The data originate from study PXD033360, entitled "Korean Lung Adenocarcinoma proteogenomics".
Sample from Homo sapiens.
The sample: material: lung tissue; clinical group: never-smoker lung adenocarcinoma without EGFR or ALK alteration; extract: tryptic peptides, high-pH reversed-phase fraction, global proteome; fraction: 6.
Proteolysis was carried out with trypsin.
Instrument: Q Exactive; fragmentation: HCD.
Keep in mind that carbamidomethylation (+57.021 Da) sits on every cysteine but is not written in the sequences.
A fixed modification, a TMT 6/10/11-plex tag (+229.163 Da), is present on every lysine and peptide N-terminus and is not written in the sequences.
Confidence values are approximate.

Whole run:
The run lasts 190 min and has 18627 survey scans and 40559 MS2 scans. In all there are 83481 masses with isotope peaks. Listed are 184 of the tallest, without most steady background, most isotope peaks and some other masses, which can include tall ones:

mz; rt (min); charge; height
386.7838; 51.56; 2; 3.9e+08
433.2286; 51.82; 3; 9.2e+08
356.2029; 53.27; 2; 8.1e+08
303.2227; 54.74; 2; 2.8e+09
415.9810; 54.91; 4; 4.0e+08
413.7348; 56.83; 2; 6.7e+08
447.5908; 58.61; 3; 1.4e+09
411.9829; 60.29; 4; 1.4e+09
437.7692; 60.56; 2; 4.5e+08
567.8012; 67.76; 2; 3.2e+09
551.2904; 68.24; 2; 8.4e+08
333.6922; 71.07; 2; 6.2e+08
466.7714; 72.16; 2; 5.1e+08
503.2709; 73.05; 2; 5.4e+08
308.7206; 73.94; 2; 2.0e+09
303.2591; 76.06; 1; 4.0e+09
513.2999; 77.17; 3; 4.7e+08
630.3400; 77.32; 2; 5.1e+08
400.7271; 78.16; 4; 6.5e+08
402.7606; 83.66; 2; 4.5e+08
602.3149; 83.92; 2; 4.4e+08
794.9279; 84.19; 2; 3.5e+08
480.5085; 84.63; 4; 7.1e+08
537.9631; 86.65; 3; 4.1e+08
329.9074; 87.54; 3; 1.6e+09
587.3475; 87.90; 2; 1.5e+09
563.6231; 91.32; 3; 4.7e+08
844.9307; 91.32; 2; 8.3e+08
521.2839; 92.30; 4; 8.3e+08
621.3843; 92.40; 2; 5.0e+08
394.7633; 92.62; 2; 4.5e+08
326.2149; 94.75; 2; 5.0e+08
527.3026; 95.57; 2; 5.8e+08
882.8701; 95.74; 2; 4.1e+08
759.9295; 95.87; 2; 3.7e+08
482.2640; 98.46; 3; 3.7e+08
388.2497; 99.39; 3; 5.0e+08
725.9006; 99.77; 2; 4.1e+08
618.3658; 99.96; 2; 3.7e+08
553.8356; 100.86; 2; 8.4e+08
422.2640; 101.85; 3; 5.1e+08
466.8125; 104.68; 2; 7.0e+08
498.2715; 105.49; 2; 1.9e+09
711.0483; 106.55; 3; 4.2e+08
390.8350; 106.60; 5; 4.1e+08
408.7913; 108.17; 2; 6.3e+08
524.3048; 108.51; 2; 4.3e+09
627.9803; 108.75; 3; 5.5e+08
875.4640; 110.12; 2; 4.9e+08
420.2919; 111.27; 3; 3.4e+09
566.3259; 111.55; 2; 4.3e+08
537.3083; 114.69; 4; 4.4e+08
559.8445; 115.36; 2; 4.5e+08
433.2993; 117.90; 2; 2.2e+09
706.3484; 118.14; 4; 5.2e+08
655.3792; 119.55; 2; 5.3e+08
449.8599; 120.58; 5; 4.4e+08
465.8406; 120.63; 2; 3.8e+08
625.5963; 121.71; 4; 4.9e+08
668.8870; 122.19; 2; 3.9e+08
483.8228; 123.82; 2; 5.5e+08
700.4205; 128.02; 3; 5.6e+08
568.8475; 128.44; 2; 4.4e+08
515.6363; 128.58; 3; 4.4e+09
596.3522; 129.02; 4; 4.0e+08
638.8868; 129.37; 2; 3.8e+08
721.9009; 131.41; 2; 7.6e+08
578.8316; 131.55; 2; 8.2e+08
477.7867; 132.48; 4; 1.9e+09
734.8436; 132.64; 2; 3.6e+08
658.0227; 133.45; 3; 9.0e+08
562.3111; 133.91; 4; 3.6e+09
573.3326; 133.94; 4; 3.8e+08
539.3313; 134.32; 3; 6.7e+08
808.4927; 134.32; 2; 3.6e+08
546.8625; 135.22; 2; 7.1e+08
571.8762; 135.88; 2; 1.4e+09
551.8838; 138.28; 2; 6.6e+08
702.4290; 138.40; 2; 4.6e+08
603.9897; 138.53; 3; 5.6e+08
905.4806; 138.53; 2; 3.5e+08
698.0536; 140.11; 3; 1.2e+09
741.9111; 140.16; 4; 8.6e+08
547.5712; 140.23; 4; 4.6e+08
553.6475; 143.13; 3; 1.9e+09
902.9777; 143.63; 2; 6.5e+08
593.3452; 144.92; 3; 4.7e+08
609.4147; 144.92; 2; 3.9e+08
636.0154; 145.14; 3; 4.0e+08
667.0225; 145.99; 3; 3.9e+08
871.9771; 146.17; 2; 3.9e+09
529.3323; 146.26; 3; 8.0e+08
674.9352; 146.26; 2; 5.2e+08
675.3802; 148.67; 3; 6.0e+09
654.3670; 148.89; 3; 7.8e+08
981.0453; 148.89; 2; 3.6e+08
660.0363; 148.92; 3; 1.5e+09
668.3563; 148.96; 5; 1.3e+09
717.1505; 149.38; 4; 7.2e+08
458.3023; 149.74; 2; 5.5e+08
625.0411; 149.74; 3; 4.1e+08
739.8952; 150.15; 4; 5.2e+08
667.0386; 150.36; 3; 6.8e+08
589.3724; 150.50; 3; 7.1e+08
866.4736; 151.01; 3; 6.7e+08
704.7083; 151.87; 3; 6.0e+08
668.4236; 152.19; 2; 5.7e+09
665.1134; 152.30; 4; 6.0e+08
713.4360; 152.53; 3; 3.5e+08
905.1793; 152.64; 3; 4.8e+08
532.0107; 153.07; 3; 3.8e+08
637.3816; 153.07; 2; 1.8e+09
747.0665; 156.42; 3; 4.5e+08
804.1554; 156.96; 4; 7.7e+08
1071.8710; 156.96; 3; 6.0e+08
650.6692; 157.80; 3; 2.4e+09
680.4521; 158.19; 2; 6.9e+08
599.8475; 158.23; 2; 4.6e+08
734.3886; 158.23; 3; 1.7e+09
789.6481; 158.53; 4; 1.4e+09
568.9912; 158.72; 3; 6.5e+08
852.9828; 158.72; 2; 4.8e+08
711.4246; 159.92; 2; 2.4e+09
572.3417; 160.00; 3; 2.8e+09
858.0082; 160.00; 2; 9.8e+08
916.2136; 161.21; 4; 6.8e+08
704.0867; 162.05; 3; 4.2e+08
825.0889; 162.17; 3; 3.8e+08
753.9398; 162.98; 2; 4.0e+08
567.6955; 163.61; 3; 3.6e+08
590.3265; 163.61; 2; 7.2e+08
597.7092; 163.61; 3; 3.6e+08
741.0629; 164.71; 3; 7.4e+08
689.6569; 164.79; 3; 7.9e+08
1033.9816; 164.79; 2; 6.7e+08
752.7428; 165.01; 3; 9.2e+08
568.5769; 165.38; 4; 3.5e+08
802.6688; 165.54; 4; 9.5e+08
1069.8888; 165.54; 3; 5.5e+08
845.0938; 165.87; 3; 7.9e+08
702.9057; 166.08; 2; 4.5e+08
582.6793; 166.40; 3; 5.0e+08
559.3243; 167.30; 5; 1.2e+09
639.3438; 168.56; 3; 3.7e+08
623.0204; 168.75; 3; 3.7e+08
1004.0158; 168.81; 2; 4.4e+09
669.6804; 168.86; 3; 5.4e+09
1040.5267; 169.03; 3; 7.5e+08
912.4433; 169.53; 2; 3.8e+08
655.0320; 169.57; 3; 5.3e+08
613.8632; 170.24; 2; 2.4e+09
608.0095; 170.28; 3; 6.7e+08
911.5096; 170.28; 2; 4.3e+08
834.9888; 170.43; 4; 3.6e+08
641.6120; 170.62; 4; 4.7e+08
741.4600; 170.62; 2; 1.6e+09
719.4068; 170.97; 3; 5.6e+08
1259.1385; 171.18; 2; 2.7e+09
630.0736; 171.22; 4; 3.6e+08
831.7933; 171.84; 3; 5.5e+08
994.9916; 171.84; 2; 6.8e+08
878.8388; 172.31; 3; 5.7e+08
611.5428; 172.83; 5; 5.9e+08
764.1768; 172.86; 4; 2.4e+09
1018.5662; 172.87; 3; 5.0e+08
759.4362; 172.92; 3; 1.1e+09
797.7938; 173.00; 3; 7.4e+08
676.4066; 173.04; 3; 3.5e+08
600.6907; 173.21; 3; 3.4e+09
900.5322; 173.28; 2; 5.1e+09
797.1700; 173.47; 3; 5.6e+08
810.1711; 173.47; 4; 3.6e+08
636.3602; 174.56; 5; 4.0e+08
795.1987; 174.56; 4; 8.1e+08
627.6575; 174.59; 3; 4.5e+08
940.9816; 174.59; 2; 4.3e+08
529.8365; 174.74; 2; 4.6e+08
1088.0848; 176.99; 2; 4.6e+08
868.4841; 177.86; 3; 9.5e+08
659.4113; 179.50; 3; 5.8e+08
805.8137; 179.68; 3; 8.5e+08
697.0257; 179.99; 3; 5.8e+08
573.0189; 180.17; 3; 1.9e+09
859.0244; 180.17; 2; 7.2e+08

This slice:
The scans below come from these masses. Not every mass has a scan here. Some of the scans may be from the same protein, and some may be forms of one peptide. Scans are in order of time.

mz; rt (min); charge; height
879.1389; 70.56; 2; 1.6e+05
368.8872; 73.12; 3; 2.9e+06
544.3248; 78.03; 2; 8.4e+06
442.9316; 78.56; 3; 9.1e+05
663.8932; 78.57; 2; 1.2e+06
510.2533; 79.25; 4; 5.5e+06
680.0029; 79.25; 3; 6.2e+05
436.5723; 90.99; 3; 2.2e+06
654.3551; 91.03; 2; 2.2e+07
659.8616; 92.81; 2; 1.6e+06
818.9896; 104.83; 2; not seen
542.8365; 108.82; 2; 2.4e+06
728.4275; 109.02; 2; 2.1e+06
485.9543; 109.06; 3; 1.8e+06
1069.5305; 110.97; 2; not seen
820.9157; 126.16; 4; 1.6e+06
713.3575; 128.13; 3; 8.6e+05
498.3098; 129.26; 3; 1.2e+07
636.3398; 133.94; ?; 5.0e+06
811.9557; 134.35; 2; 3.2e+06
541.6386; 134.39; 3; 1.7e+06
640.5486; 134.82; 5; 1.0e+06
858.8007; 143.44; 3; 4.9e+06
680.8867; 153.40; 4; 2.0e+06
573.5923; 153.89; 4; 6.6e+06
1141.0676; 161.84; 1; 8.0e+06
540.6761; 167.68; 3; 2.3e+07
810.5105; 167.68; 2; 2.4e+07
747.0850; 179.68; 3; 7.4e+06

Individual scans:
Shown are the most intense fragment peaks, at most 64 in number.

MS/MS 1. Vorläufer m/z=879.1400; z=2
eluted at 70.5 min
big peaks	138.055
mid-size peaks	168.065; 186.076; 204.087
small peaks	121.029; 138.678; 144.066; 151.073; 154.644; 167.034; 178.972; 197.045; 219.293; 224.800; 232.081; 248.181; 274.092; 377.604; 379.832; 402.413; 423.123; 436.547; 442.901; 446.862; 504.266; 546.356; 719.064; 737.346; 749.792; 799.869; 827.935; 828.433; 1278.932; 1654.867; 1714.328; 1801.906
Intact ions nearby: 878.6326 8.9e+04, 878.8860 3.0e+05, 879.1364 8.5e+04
Best candidate: no confident match

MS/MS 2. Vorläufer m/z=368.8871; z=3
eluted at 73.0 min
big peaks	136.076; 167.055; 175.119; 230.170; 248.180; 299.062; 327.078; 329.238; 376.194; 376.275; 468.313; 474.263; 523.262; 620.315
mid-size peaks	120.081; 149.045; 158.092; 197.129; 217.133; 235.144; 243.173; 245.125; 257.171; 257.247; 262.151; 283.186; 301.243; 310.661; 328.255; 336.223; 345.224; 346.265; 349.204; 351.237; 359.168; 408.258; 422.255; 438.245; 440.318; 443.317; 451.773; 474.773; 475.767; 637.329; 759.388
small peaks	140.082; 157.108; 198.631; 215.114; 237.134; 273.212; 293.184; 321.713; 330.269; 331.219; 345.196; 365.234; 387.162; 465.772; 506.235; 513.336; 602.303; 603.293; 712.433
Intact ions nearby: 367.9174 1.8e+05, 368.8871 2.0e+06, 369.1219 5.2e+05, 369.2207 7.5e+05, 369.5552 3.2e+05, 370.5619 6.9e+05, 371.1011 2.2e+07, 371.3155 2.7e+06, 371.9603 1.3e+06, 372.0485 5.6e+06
Best candidate: VRPFNSR, 99%
Protein: Kinesin-like protein KIF1A (KIF1A, Q12756) (or a close relative)
Matched peaks: {"cleaved tag": 230.170, "b2-NH3": 468.313, "y5": 620.315, "y1": 175.119, "y4": 523.262, "y3": 376.194, "b1": 329.238, "a1": 301.243, "y2": 262.151, "y3-NH3": 359.168, "y1-NH3": 158.092, "y6-NH3": 759.388, "b2²⁺": 243.173, "immonium F": 120.081, "y2-NH3": 245.125, "b5²⁺": 422.255, "b3-NH3²⁺": 283.186, "y5²⁺": 310.661, "b4-NH3": 712.433, "y5-H2O": 602.303, "y5-NH3": 603.293, "y1-H2O": 157.108, "b6²⁺": 465.772, "y4-NH3": 506.235, "b4²⁺": 365.234}

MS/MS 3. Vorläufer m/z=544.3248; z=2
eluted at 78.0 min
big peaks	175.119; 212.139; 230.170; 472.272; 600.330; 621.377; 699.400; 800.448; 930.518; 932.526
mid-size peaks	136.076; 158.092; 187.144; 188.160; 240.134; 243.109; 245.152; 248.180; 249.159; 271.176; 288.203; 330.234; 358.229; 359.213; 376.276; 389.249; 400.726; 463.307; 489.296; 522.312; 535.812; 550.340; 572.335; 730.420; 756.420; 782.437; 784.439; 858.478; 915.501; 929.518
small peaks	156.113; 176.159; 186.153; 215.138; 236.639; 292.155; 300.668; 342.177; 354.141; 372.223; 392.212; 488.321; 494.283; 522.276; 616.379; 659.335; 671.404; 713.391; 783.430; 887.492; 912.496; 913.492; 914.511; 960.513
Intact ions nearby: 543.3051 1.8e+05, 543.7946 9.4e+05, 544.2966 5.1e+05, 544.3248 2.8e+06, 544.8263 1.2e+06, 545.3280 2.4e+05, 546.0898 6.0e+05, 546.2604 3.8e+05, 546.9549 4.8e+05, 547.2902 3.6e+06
Best candidate: AGQNVTLR, 60%; alternatively AGNQVTLR, 15%
Protein: Leucine-rich repeat, immunoglobulin-like domain and transmembrane domain-containing protein 2 (LRIT2, A6NDA9), if the peptide is right
Matched peaks, assuming the first: {"y1": 175.119, "cleaved tag": 230.170, "b4": 600.330, "b5": 699.400, "b6": 800.448, "b2": 358.229, "a2": 330.234, "y6": 730.420, "y2-NH3": 271.176, "a4": 572.335, "y2": 288.203, "y1-NH3": 158.092, "parent-NH3²⁺": 535.812, "b6-H2O": 782.437, "y3": 389.249, "a5": 671.404, "y4": 488.321, "QNV internal": 342.177, "y3-NH3": 372.223, "y6-NH3": 713.391}

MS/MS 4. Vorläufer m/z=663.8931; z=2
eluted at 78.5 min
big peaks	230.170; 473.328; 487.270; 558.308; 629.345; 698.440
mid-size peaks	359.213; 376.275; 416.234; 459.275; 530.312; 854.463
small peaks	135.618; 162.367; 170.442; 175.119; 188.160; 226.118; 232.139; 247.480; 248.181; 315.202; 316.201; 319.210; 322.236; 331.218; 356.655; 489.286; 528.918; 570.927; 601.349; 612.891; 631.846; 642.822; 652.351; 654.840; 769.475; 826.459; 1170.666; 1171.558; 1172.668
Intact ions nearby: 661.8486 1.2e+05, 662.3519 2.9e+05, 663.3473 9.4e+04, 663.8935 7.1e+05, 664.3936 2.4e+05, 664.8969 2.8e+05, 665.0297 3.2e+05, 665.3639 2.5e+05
Best candidate: EGAAAPQPK, 99%
Protein: Inactive rhomboid protein 1 (RHBDF1, Q96CC6)
Matched peaks: {"y2": 473.328, "cleaved tag": 230.170, "b5": 629.345, "b4": 558.308, "y4": 698.440, "b3": 487.270, "b7": 854.463, "b2": 416.234, "y1": 376.275, "b1": 359.213, "a4": 530.312, "a3": 459.275, "a5": 601.349, "y5": 769.475, "a7": 826.459, "a1": 331.218, "PQ internal": 226.118}

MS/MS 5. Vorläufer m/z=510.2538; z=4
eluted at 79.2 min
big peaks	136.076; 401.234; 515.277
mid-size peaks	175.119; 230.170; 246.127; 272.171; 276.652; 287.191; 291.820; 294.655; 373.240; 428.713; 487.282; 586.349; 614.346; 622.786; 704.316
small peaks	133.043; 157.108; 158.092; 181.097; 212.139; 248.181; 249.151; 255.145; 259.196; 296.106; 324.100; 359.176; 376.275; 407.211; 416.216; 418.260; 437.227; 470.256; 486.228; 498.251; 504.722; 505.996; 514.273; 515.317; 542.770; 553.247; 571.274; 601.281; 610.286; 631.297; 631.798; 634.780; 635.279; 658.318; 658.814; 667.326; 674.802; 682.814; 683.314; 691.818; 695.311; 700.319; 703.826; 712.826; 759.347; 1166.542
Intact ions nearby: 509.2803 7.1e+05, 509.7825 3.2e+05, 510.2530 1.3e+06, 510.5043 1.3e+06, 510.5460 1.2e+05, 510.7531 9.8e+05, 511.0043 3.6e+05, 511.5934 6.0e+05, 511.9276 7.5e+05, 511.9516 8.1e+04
Best candidate: GNNVYCLDRECRPR, 99%
Protein: Coatomer subunit alpha (COPA, P53621)
Matched peaks: {"b3": 515.277, "b2": 401.234, "immonium Y": 136.076, "a3": 487.282, "cleaved tag": 230.170, "y9-NH3²⁺": 622.786, "y1": 175.119, "a4": 586.349, "b4": 614.346, "b1": 287.191, "y2": 272.171, "y10-NH3²⁺": 704.316, "y4²⁺": 294.655, "a2": 373.240, "y6-NH3²⁺": 428.713, "y6³⁺": 291.820, "y10²⁺": 712.826, "b3-NH3": 498.251, "y6²⁺": 437.227, "immonium C(cam)": 133.043, "y10-H2O²⁺": 703.826, "y9²⁺ iso1": 631.798, "YC internal": 324.100, "y9²⁺": 631.297, "y1-H2O": 157.108, "y5-NH3": 700.319, "y5²⁺": 359.176, "y1-NH3": 158.092, "parent-NH3⁴⁺": 505.996, "y7-NH3²⁺": 486.228, "a1": 259.196, "y2-NH3": 255.145, "y8-NH3²⁺": 542.770, "YC-CO internal": 296.106, "y4-NH3": 571.274}

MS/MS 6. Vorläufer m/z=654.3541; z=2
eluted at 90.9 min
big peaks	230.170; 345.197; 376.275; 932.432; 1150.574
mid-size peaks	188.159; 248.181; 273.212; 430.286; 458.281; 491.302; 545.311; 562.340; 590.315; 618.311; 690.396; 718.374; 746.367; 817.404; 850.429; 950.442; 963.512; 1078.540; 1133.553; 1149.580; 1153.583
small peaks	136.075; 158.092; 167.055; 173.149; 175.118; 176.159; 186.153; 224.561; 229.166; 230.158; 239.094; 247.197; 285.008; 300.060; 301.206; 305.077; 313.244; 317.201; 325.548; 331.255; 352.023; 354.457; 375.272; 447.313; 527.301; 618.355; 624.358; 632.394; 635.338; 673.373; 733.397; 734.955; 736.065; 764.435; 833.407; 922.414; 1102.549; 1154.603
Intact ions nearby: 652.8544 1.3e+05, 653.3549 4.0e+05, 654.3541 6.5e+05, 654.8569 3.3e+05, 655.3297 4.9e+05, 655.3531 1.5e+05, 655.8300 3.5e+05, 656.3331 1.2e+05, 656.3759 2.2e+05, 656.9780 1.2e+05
Best candidate: DLCQADK, 99%
Protein: UDP-glucose 4-epimerase (GALE, Q14376)
Matched peaks: {"cleaved tag": 230.170, "y1": 376.275, "b1": 345.197, "b6": 932.432, "b4": 746.367, "b2": 458.281, "y3": 562.340, "b3": 618.311, "a2": 430.286, "y5": 850.429, "y4": 690.396, "y6": 963.512, "a3": 590.315, "b5": 817.404, "y2": 491.302, "y3-NH3": 545.311, "a4": 718.374, "y4-NH3": 673.373, "a1": 317.201, "y5-NH3": 833.407}

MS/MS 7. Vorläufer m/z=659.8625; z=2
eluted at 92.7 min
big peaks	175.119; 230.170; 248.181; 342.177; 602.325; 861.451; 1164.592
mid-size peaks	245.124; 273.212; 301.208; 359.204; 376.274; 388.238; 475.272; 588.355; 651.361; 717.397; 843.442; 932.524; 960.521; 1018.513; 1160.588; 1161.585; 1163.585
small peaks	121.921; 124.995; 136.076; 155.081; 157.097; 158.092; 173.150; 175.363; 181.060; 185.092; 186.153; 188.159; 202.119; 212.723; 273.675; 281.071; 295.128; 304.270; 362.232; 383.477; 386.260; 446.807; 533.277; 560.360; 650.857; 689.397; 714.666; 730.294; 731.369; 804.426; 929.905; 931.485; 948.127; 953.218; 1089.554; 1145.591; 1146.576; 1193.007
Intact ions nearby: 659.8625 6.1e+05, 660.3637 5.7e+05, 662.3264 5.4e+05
Best candidate: ASSLESGVPSR, 99%
Protein: Immunoglobulin kappa light chain (P0DOX7) (or a close relative)
Matched peaks: {"cleaved tag": 230.170, "b7": 861.451, "y3-NH3": 342.177, "y1": 175.119, "y6": 602.325, "b8": 960.521, "y3": 359.204, "b1": 301.208, "b5": 717.397, "a1": 273.212, "y10": 1018.513, "b3": 475.272, "a8": 932.524, "b7-H2O": 843.442, "b4": 588.355, "y2-NH3": 245.124, "b2": 388.238, "y9": 931.485, "y7": 731.369, "b6": 804.426, "y1-NH3": 158.092, "parent-H2O²⁺": 650.857, "PS internal": 185.092, "a4": 560.360, "GV internal": 157.097}

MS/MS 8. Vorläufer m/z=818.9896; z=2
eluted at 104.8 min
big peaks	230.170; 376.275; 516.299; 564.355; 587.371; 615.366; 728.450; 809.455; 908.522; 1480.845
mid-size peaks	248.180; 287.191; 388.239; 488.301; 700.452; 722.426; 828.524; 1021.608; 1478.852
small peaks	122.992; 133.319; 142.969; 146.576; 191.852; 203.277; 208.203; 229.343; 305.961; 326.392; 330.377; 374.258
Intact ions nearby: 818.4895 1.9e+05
Best candidate: no peptide assigned

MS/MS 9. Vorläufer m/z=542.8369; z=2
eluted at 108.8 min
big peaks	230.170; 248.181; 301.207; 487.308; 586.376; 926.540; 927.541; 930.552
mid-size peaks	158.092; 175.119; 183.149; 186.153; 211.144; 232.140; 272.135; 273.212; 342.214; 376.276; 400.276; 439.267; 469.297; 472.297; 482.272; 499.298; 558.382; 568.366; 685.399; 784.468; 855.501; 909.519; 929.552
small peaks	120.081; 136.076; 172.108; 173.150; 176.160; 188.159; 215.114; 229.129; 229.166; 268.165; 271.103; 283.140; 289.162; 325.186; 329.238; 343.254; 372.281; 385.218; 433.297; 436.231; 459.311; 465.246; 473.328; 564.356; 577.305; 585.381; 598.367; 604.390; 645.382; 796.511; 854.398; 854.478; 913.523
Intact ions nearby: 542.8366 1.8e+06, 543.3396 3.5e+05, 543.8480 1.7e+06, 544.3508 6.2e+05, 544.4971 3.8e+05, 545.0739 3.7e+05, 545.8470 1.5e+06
Best candidate: AVSVPLGGR, 99%
Protein: Epithelial discoidin domain-containing receptor 1 (DDR1, Q08345)
Matched peaks: {"cleaved tag": 230.170, "b4": 586.376, "b3": 487.308, "b1": 301.207, "y5-NH3": 482.272, "y1": 175.119, "y5": 499.298, "y7": 685.399, "b2": 400.276, "b4-H2O": 568.366, "y1-NH3": 158.092, "y8": 784.468, "PL-CO internal": 183.149, "a4": 558.382, "y2": 232.140, "y3-NH3": 272.135, "a1": 273.212, "b3-H2O": 469.297, "PL internal": 211.144, "PLG internal": 268.165, "y6": 598.367, "y2-NH3": 215.114, "a2": 372.281, "PLGG internal": 325.186, "y3": 289.162, "b6": 796.511, "y4-NH3": 385.218, "a3": 459.311}

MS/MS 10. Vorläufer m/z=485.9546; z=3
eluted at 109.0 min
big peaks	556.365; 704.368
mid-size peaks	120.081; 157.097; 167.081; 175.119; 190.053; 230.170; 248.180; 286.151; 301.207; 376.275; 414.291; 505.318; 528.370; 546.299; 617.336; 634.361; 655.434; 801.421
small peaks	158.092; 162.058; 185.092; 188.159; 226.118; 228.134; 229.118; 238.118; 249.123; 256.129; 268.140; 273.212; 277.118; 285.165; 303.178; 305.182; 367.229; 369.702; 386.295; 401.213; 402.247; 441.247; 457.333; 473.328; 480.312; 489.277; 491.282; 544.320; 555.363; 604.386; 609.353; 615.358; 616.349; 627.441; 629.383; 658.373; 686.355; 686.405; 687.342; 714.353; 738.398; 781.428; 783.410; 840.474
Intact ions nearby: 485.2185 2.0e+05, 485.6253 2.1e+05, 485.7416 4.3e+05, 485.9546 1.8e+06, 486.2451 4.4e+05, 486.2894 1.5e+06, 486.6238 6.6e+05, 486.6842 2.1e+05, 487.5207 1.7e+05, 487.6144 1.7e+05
Best candidate: ALAAVPSAGSVQR, 99%
Protein: Protein scribble homolog (SCRIB, Q14160)
Matched peaks: {"b4": 556.365, "y7": 704.368, "cleaved tag": 230.170, "y8": 801.421, "b2": 414.291, "y6": 617.336, "b5": 655.434, "y5": 546.299, "y1": 175.119, "b1": 301.207, "a4": 528.370, "y2-NH3": 286.151, "PS-H2O internal": 167.081, "PS-CO internal": 157.097, "PS internal": 185.092, "a1": 273.212, "y8-H2O": 783.410, "a3": 457.333, "a5": 627.441, "a2": 386.295, "y2": 303.178, "PSA-H2O internal": 238.118, "y7-H2O": 686.355, "y4": 489.277, "y1-NH3": 158.092, "y8²⁺": 401.213, "VQ internal": 228.134, "y7-NH3": 687.342, "y2-H2O": 285.165, "PSA internal": 256.129, "y3": 402.247}

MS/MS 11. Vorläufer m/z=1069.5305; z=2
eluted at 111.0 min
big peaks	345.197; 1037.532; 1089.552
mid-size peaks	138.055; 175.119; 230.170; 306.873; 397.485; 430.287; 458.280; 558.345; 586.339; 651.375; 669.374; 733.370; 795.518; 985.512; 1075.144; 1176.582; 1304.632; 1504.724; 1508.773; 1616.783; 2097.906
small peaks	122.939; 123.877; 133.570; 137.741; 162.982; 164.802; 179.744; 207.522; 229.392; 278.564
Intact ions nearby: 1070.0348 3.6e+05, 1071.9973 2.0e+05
Best candidate: DIQM[Oxidation]TQSPSTLSASVGDR, 90%
Protein: Immunoglobulin kappa light chain (P0DOX7) (or a close relative)
Matched peaks: {"parent-CH4SO²⁺": 1037.532, "b1": 345.197, "y11": 1089.552, "y1": 175.119, "y12": 1176.582, "b3": 586.339, "a2": 430.287, "y13": 1304.632, "a3": 558.345, "b7-CH4SO": 985.512, "b2": 458.280, "y16-CH4SO": 1616.783, "b4": 733.370, "cleaved tag": 230.170, "b4-CH4SO": 669.374}

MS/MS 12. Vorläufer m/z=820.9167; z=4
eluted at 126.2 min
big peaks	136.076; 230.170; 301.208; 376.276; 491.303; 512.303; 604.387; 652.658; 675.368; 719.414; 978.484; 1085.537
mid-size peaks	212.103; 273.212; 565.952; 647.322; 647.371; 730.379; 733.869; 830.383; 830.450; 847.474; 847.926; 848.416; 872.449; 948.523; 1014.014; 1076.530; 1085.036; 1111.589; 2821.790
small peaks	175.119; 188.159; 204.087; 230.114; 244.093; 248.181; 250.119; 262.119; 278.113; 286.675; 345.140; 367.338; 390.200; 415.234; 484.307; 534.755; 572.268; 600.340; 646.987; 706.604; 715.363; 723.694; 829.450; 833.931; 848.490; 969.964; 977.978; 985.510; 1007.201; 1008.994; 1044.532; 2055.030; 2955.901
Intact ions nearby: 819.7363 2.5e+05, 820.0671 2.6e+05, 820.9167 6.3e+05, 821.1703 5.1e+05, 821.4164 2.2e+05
Best candidate: APNYPTEGNHRVEFNVNYTQDLDK at M+1, 99%
Protein: NIF3-like protein 1 (NIF3L1, Q9GZT8)
Matched peaks: {"y1": 376.276, "cleaved tag": 230.170, "immonium Y": 136.076, "y3": 604.387, "y2": 491.303, "b15²⁺": 978.484, "b1": 301.208, "b3": 512.303, "y4": 719.414, "b4": 675.368, "b17²⁺ iso1": 1085.537, "b15³⁺": 652.658, "y5": 847.474, "a4": 647.371, "a1": 273.212, "y6": 948.523, "b13²⁺": 847.926, "b17²⁺": 1085.036, "y5-NH3": 830.450, "b17-NH3²⁺": 1076.530, "b11²⁺": 733.869, "y7": 1111.589, "PN internal": 212.103, "NY-CO internal": 250.119, "b17³⁺": 723.694, "QD internal": 244.093, "b16": 2055.030, "FN internal": 262.119, "TQD internal": 345.140, "y14²⁺": 985.510, "b15-NH3²⁺": 969.964, "y5-H2O²⁺": 415.234, "a3": 484.307, "TQ internal": 230.114, "NY internal": 278.113}

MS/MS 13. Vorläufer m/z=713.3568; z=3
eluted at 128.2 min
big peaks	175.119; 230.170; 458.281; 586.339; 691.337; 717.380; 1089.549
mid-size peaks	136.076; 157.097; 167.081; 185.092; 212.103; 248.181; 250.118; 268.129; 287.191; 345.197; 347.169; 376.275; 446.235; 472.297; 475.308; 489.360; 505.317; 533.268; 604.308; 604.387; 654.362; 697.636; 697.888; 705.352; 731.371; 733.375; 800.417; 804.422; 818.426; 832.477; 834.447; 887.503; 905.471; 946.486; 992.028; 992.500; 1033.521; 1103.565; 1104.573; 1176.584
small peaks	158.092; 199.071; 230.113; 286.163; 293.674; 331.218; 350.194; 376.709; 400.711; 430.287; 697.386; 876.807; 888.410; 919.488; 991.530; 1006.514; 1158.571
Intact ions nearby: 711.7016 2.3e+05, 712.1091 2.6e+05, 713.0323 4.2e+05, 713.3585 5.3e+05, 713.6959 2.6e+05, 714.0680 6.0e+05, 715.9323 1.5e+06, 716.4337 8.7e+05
The same neutral mass as scan 11, at another charge, but 17 min later. A modification may sit on another residue here, which would move the fragments between the two sites. Shared peaks include scan 11's b1, b2, b3 and y1.
Best candidate: DIQMTQSP[Oxidation]STLSASVGDR, 75%; alternatively DIQM[Oxidation]TQSPSTLSASVGDR, 25%
Protein: Immunoglobulin kappa light chain (P0DOX7) (or a close relative)
Matched peaks, assuming the first: {"b3": 586.339, "cleaved tag": 230.170, "b2": 458.281, "y7": 691.337, "b4": 717.380, "y1": 175.119, "b1": 345.197, "y8": 804.422, "b5": 818.426, "y10": 992.500, "y5": 533.268, "y9": 905.471, "b7": 1033.521, "b6": 946.486, "b5-H2O": 800.417, "y6": 604.308, "y3": 347.169, "VG internal": 157.097, "y4": 446.235, "TQ-H2O internal": 212.103, "a2": 430.287, "y1-NH3": 158.092, "TQ internal": 230.113}

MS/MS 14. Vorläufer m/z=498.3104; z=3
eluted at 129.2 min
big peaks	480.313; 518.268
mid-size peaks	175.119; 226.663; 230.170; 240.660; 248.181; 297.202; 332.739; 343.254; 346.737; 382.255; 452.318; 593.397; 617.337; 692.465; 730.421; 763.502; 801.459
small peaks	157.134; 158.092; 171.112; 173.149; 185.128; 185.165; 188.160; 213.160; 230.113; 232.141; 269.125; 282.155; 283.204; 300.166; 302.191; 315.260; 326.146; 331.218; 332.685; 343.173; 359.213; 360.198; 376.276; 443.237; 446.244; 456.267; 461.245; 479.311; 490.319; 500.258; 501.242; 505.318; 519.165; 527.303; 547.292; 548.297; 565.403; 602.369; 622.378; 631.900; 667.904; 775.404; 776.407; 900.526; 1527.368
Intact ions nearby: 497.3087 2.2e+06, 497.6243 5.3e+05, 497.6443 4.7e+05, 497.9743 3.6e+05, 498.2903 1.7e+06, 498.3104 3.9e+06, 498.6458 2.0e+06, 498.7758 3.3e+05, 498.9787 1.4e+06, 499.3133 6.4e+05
Best candidate: LHLVALVGTQGR, 99%
Protein: Epithelial discoidin domain-containing receptor 1 (DDR1, Q08345)
Matched peaks: {"b2": 480.313, "y5": 518.268, "b3²⁺": 297.202, "b1": 343.254, "b3": 593.397, "y6": 617.337, "y8": 801.459, "cleaved tag": 230.170, "b4²⁺": 346.737, "b2²⁺": 240.660, "b5²⁺": 382.255, "a2": 452.318, "y7": 730.421, "b5": 763.502, "y1": 175.119, "b4": 692.465, "a1": 315.260, "y1-NH3": 158.092, "a3": 565.403, "LV-CO internal": 185.165, "y4": 461.245, "AL internal": 185.128, "y9": 900.526, "TQ internal": 230.113, "y5-NH3": 501.242, "y5-H2O": 500.258, "AL-CO internal": 157.134, "y3-NH3": 343.173, "LV internal": 213.160, "y2": 232.141, "VA internal": 171.112, "y3": 360.198, "y6-H2O²⁺": 300.166, "y4-H2O": 443.237}

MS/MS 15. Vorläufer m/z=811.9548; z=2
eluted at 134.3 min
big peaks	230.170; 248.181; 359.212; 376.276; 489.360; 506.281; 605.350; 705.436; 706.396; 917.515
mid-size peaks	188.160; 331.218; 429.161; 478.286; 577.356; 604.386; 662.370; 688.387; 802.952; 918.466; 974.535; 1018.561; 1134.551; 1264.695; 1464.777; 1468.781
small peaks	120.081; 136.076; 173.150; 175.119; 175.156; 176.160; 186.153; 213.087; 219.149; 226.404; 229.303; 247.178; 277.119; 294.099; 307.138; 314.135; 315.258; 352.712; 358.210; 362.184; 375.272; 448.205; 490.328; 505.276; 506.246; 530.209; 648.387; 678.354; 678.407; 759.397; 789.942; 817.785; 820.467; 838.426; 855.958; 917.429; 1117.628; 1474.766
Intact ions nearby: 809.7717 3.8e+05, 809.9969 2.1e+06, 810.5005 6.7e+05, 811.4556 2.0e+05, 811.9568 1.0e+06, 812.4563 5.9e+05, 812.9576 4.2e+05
Best candidate: EFVTPDTDIK, 99%
Protein: Nck-associated protein 1-like (NCKAP1L, P55160)
Matched peaks: {"cleaved tag": 230.170, "y2": 489.360, "b2": 506.281, "b1": 359.212, "b3": 605.350, "y6": 917.515, "y1": 376.276, "b4": 706.396, "y4": 705.436, "a1": 331.218, "b8": 1134.551, "a3": 577.356, "a2": 478.286, "y7": 1018.561, "PDTD internal": 429.161, "y3": 604.386, "b4-H2O": 688.387, "parent-H2O²⁺": 802.952, "y9": 1264.695, "immonium F": 120.081, "a4": 678.407, "TPD internal": 314.135, "y8": 1117.628, "PD internal": 213.087, "y5": 820.467}

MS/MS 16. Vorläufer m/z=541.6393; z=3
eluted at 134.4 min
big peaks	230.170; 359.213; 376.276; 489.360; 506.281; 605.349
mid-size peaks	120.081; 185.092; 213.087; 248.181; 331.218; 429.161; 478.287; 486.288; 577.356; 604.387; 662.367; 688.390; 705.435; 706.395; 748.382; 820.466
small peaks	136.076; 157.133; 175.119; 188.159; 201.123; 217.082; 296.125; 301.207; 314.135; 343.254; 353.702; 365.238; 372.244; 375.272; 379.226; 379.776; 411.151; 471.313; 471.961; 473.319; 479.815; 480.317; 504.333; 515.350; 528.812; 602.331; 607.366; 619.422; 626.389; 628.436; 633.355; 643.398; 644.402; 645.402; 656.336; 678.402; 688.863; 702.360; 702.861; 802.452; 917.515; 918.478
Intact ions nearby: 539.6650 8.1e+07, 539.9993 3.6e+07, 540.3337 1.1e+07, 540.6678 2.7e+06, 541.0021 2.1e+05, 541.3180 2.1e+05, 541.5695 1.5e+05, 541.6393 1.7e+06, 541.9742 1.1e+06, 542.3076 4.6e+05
The same neutral mass as scan 15, at another charge and at about the same time. Shared peaks include scan 15's b3, b4, y1, y2, y3, y4, y5 and y6.
Best candidate: EFVTPDTDIK, 99%
Protein: Nck-associated protein 1-like (NCKAP1L, P55160)
Matched peaks: {"y1": 376.276, "cleaved tag": 230.170, "b2": 506.281, "b3": 605.349, "y2": 489.360, "b1": 359.213, "b4": 706.395, "PD internal": 213.087, "a3": 577.356, "y3": 604.387, "a2": 478.287, "immonium F": 120.081, "y4": 705.435, "b4-H2O": 688.390, "PDTD internal": 429.161, "a1": 331.218, "PD-CO internal": 185.092, "y5": 820.466, "y5-H2O": 802.452, "TPD-H2O internal": 296.125, "a4": 678.402, "TPD internal": 314.135, "DT internal": 217.082, "y6": 917.515, "b6": 918.478, "VT internal": 201.123}

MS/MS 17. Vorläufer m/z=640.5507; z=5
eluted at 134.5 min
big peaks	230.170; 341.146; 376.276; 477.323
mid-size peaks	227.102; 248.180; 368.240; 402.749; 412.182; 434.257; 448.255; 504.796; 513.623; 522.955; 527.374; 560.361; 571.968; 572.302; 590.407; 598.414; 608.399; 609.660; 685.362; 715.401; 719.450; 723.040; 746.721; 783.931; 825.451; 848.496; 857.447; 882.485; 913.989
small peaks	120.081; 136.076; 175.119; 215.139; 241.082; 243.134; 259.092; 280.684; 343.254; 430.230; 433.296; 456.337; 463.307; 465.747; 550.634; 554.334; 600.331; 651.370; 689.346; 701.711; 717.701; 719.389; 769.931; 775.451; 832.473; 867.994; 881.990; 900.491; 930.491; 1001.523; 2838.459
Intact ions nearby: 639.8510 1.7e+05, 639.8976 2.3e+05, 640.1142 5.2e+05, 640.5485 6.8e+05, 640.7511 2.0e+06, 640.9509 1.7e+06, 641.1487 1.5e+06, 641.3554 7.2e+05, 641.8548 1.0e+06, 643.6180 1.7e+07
Best candidate: LLAAHCIVGHQHM[Oxidation]IPENALEEITK, 99%
Protein: Nuclear receptor-binding protein (NRBP1, Q9UHY1)
Matched peaks: {"y2": 477.323, "y1": 376.276, "cleaved tag": 230.170, "PEN internal": 341.146, "b13³⁺ iso1": 572.302, "y3": 590.407, "b4": 598.414, "b13³⁺": 571.968, "b14²⁺": 913.989, "b14³⁺": 609.660, "b6²⁺": 448.255, "b13²⁺": 857.447, "PENA internal": 412.182, "b11²⁺": 715.401, "b12²⁺": 783.931, "b18³⁺": 746.721, "y4": 719.450, "PE internal": 227.102, "b7²⁺": 504.796, "b17³⁺": 723.040, "b12³⁺": 522.955, "y5": 848.496, "b5²⁺": 368.240, "b3": 527.374, "IT internal": 215.139, "b2": 456.337, "EE-H2O internal": 241.082, "b1": 343.254, "y23-H2O": 2838.459, "EE internal": 259.092, "LE internal": 243.134, "b10²⁺": 651.370, "b8²⁺": 554.334}

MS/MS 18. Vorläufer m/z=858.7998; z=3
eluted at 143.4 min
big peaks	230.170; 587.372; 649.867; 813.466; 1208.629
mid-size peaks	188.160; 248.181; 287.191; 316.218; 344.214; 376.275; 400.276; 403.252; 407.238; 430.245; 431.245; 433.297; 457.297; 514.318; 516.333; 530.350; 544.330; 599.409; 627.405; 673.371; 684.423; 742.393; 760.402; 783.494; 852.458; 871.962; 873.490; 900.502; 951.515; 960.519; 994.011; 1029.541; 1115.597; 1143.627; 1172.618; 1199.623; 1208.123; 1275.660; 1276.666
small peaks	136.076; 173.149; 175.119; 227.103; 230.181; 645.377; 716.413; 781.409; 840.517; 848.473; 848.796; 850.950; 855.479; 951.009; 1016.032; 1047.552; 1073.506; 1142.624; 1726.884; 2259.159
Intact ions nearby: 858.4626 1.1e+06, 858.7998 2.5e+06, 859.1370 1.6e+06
Best candidate: NSLESISSIDRELSPEGPGK at M+1, 99%
Protein: Protein scribble homolog (SCRIB, Q14160)
Matched peaks: {"cleaved tag": 230.170, "y4": 587.372, "y6": 813.466, "y10²⁺": 649.867, "y1": 376.275, "b4": 673.371, "b2": 431.245, "b1": 344.214, "y3": 530.350, "b5": 760.402, "b6": 873.490, "parent-H2O³⁺": 852.458, "b3": 544.330, "b10 iso1": 1276.666, "b10": 1275.660, "b8-H2O": 1029.541, "a1": 316.218, "b16²⁺": 994.011, "a2": 403.252, "y19²⁺": 1115.597, "y7": 900.502, "a3": 516.333, "y2": 433.297, "y16²⁺ iso1": 951.515, "y9 iso1": 1143.627, "y6²⁺": 407.238, "b7": 960.519, "b14-H2O²⁺": 871.962, "b5-H2O": 742.393, "y5": 716.413, "b6-H2O": 855.479, "y9": 1142.624, "y14²⁺": 850.950, "y16²⁺": 951.009, "PE internal": 227.103, "b8": 1047.552, "a4": 645.377}

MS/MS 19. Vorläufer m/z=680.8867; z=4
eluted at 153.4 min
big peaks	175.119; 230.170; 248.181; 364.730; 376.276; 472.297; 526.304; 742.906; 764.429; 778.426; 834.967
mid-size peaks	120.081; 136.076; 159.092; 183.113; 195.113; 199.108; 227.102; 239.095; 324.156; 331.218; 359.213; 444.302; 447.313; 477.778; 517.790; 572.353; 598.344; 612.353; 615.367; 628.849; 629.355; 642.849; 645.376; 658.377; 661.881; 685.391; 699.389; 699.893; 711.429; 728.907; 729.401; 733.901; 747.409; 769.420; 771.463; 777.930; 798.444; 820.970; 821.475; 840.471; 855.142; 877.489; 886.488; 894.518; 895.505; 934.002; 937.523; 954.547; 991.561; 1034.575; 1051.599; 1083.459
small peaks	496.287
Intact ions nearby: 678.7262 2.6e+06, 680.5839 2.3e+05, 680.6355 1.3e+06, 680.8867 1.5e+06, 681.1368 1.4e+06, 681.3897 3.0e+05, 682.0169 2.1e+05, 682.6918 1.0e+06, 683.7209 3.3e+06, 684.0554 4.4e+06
Best candidate: ELWLDRNQLSALPPELGNLRR at M+1, 99%
Protein: Protein scribble homolog (SCRIB, Q14160)
Matched peaks: {"b11²⁺": 778.426, "cleaved tag": 230.170, "y1": 175.119, "b10²⁺": 742.906, "y9²⁺": 526.304, "y6²⁺": 364.730, "b12²⁺": 834.967, "b2": 472.297, "b5": 886.488, "b1": 359.213, "y8-NH3": 937.523, "b11-H2O²⁺": 769.420, "b8²⁺": 642.849, "y8": 954.547, "b3": 658.377, "b10-H2O²⁺": 733.901, "y8²⁺": 477.778, "y9-NH3²⁺": 517.790, "y9": 1051.599, "b9²⁺ iso1": 699.893, "y5-NH3": 598.344, "PPE internal": 324.156, "b9²⁺": 699.389, "y9-NH3": 1034.575, "y7-NH3": 840.471, "immonium W": 159.092, "y12²⁺": 661.881, "y2": 331.218, "y6-NH3": 711.429, "PE internal": 227.102, "b4": 771.463, "y3": 444.302, "y5": 615.367, "PP internal": 195.113, "PE-CO internal": 199.108}

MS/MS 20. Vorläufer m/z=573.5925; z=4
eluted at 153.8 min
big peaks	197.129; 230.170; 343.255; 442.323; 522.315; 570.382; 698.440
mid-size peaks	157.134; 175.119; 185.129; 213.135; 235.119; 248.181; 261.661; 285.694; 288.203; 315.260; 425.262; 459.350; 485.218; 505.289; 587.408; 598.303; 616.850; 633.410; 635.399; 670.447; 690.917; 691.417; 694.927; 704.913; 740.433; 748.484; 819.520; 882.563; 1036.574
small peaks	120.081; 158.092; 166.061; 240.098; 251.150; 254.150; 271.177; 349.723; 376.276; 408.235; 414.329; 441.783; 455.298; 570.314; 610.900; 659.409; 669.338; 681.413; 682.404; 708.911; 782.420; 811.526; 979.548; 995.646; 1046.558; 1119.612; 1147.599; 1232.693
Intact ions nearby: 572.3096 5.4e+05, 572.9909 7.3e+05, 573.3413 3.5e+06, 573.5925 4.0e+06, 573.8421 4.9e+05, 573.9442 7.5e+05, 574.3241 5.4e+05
Best candidate: IVQQIAILM[Oxidation]GCAILPHLR, 90%
Protein: Splicing factor 3B subunit 1 (SF3B1, O75533)
Matched peaks: {"y4": 522.315, "b2": 442.323, "b1": 343.255, "b3": 570.382, "b4": 698.440, "cleaved tag": 230.170, "PH internal": 235.119, "y1": 175.119, "y5": 635.399, "a1": 315.260, "y7": 819.520, "y9": 1036.574, "y3": 425.262, "y4-NH3": 505.289, "y4²⁺": 261.661, "b6": 882.563, "IA-CO internal": 157.134, "y6": 748.484, "y2": 288.203, "IA internal": 185.129, "a4": 670.447, "y3²⁺": 213.135, "b7": 995.646, "y3-NH3": 408.235, "b5": 811.526, "y11-CH4SO": 1232.693, "y8": 979.548, "y2-NH3": 271.177, "y10-CH4SO": 1119.612, "b4-NH3": 681.413, "a2": 414.329, "HL internal": 251.150, "y1-NH3": 158.092}

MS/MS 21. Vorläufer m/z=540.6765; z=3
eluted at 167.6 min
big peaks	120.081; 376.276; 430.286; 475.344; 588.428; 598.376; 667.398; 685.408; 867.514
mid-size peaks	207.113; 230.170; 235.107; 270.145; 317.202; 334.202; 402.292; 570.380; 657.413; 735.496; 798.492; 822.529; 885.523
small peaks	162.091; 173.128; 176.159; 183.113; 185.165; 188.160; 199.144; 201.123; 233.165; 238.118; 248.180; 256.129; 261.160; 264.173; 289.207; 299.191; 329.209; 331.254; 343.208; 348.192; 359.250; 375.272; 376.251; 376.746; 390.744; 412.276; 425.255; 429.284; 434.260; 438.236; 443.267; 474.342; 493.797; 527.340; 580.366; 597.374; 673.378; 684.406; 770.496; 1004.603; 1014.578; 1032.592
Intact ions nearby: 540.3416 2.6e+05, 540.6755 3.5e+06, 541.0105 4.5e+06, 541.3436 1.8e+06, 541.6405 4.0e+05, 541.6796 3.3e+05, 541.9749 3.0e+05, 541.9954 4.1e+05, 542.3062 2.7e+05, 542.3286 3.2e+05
Best candidate: SLPASLSFLVK, 99%
Protein: Protein scribble homolog (SCRIB, Q14160)
Matched peaks: {"y2": 475.344, "y1": 376.276, "b2": 430.286, "immonium F": 120.081, "b5": 685.408, "b4": 598.376, "b7-H2O": 867.514, "y3": 588.428, "b5-H2O": 667.398, "cleaved tag": 230.170, "b1": 317.202, "SF-CO internal": 207.113, "a2": 402.292, "b7": 885.523, "a4": 570.380, "b6": 798.492, "y4": 735.496, "y5": 822.529, "a5": 657.413, "SF internal": 235.107, "SL-CO internal": 173.128, "FL-CO internal": 233.165, "SL-H2O internal": 183.113, "a6": 770.496, "b2-H2O": 412.276, "a1": 289.207, "PAS-H2O internal": 238.118, "b3": 527.340, "SL internal": 201.123, "b8-H2O": 1014.578, "FL internal": 261.160, "b4-H2O": 580.366, "a8": 1004.603, "LSF internal": 348.192, "b8": 1032.592, "PAS internal": 256.129, "y1-NH3": 359.250}

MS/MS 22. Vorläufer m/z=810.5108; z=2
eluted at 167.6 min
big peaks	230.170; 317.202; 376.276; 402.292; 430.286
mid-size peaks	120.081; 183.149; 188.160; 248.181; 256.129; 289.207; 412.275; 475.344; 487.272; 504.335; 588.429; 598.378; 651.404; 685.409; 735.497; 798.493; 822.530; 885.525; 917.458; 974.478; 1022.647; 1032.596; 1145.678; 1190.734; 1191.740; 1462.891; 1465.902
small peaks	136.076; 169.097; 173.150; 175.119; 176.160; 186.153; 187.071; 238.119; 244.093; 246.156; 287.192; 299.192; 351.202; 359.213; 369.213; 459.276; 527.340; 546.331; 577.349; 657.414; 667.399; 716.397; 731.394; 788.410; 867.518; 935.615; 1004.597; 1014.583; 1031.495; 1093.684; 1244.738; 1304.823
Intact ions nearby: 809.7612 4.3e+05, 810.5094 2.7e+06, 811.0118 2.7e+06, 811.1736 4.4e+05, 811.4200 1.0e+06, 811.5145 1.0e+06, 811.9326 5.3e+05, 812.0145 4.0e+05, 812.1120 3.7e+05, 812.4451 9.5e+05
The same neutral mass as scan 21, at another charge and at about the same time. Recurring here: that scan's b6, b7, b8, y1, y2, y3, y4 and y5.
Best candidate: SLPASLSFLVK, 99%
Protein: Protein scribble homolog (SCRIB, Q14160)
Matched peaks: {"cleaved tag": 230.170, "b1": 317.202, "y1": 376.276, "b2": 430.286, "a2": 402.292, "y9 iso1": 1191.740, "y2": 475.344, "y9": 1190.734, "a1": 289.207, "y5": 822.530, "y3": 588.429, "b5": 685.409, "immonium F": 120.081, "y4": 735.497, "b7": 885.525, "b4": 598.378, "b6": 798.493, "b9": 1145.678, "y7": 1022.647, "b2-H2O": 412.275, "b8": 1032.596, "PAS internal": 256.129, "b8-H2O": 1014.583, "b10": 1244.738, "b7-H2O": 867.518, "a5": 657.414, "LPAS internal": 369.213, "PA internal": 169.097, "y6": 935.615, "y8": 1093.684, "b3": 527.340, "a8": 1004.597, "PAS-H2O internal": 238.119, "b5-H2O": 667.399}

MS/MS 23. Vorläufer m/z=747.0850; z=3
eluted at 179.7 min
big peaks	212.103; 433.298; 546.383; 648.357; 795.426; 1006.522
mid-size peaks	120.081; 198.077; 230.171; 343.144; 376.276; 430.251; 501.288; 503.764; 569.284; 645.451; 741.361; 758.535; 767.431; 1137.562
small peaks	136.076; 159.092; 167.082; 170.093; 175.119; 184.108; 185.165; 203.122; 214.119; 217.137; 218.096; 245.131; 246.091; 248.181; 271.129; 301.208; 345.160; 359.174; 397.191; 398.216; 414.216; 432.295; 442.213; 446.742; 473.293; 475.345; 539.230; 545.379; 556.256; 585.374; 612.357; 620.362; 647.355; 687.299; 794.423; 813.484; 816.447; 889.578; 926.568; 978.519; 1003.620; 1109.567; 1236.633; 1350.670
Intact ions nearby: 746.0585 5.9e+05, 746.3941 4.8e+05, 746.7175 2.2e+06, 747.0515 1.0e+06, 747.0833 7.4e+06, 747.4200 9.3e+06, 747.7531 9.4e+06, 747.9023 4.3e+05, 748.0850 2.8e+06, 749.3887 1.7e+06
Best candidate: AEAFFPNMVNMLVLGK, 99%
Protein: Protein-arginine deiminase type-4 (PADI4, Q9UM07)
Matched peaks: {"b5": 795.426, "y2": 433.298, "b4": 648.357, "y3": 546.383, "PN internal": 212.103, "b7": 1006.522, "y4": 645.451, "y1": 376.276, "cleaved tag": 230.171, "b3": 501.288, "immonium F": 120.081, "a5": 767.431, "PNM internal": 343.144, "b8": 1137.562, "b2": 430.251, "y5": 758.535, "PNMVN internal": 556.256, "FPN internal": 359.174, "a4": 620.362, "NM internal": 246.091, "PN-CO internal": 184.108, "NMV internal": 345.160, "y7": 1003.620, "b9": 1236.633, "VN internal": 214.119, "NM-CO internal": 218.096, "b10": 1350.670, "b1": 301.208, "PNMV internal": 442.213, "PNMVNM internal": 687.299, "a8": 1109.567, "y6": 889.578, "ML internal": 245.131, "a3": 473.293, "ML-CO internal": 217.137}

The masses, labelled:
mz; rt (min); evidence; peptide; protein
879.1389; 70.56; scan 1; unassigned; -
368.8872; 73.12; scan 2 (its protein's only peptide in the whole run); VRPFNSR; KIF1A (or a close relative) (rests on one peptide)
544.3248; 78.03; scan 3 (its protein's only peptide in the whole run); AGQNVTLR (uncertain); LRIT2, if the peptide is right (rests on one peptide)
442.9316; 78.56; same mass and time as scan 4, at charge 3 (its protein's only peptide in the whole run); EGAAAPQPK; RHBDF1 (rests on one peptide)
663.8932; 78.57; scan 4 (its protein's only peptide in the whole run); EGAAAPQPK; RHBDF1 (rests on one peptide)
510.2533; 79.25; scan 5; GNNVYCLDRECRPR; COPA
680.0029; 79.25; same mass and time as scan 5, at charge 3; GNNVYCLDRECRPR; COPA
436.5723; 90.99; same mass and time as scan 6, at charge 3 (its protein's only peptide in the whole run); DLCQADK; GALE (rests on one peptide)
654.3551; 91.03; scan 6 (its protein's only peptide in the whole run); DLCQADK; GALE (rests on one peptide)
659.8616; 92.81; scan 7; ASSLESGVPSR; Immunoglobulin kappa light chain (P0DOX7) (or a close relative)
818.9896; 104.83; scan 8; unassigned; -
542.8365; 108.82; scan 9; AVSVPLGGR; DDR1
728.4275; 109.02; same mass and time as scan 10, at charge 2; ALAAVPSAGSVQR; SCRIB
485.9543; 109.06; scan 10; ALAAVPSAGSVQR; SCRIB
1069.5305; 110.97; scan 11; DIQM[Oxidation]TQSPSTLSASVGDR; Immunoglobulin kappa light chain (P0DOX7) (or a close relative)
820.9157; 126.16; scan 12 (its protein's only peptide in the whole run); APNYPTEGNHRVEFNVNYTQDLDK at M+1; NIF3L1 (rests on one peptide)
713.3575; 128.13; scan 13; DIQMTQSP[Oxidation]STLSASVGDR (site uncertain); Immunoglobulin kappa light chain (P0DOX7) (or a close relative)
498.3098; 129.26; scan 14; LHLVALVGTQGR; DDR1
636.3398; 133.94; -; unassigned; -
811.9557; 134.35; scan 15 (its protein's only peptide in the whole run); EFVTPDTDIK; NCKAP1L (rests on one peptide)
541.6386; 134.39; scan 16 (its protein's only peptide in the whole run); EFVTPDTDIK; NCKAP1L (rests on one peptide)
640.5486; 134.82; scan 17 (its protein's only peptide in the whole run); LLAAHCIVGHQHM[Oxidation]IPENALEEITK; NRBP1 (rests on one peptide)
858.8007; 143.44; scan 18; NSLESISSIDRELSPEGPGK at M+1; SCRIB
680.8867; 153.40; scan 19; ELWLDRNQLSALPPELGNLRR at M+1; SCRIB
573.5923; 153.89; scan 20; IVQQIAILM[Oxidation]GCAILPHLR; SF3B1
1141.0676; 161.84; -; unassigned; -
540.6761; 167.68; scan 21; SLPASLSFLVK; SCRIB
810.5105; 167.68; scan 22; SLPASLSFLVK; SCRIB
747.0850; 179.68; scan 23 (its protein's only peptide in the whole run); AEAFFPNMVNMLVLGK; PADI4 (rests on one peptide)

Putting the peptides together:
- Scans 7, 11 and 13: 2 peptides of Immunoglobulin kappa light chain (P0DOX7). These scans cover residues 1-18 and 51-61 of its 214 residues. Each could also come from a close relative.
- Scans 9 and 14: 2 peptides of Epithelial discoidin domain-containing receptor 1 (DDR1, Q08345). These scans cover residues 94-105 and 333-341 of its 913 residues.
- Scans 10, 18, 19, 21 and 22: 4 peptides of Protein scribble homolog (SCRIB, Q14160). These scans cover residues 165-175, 201-221, 1219-1238 and 1270-1282 of its 1655 residues.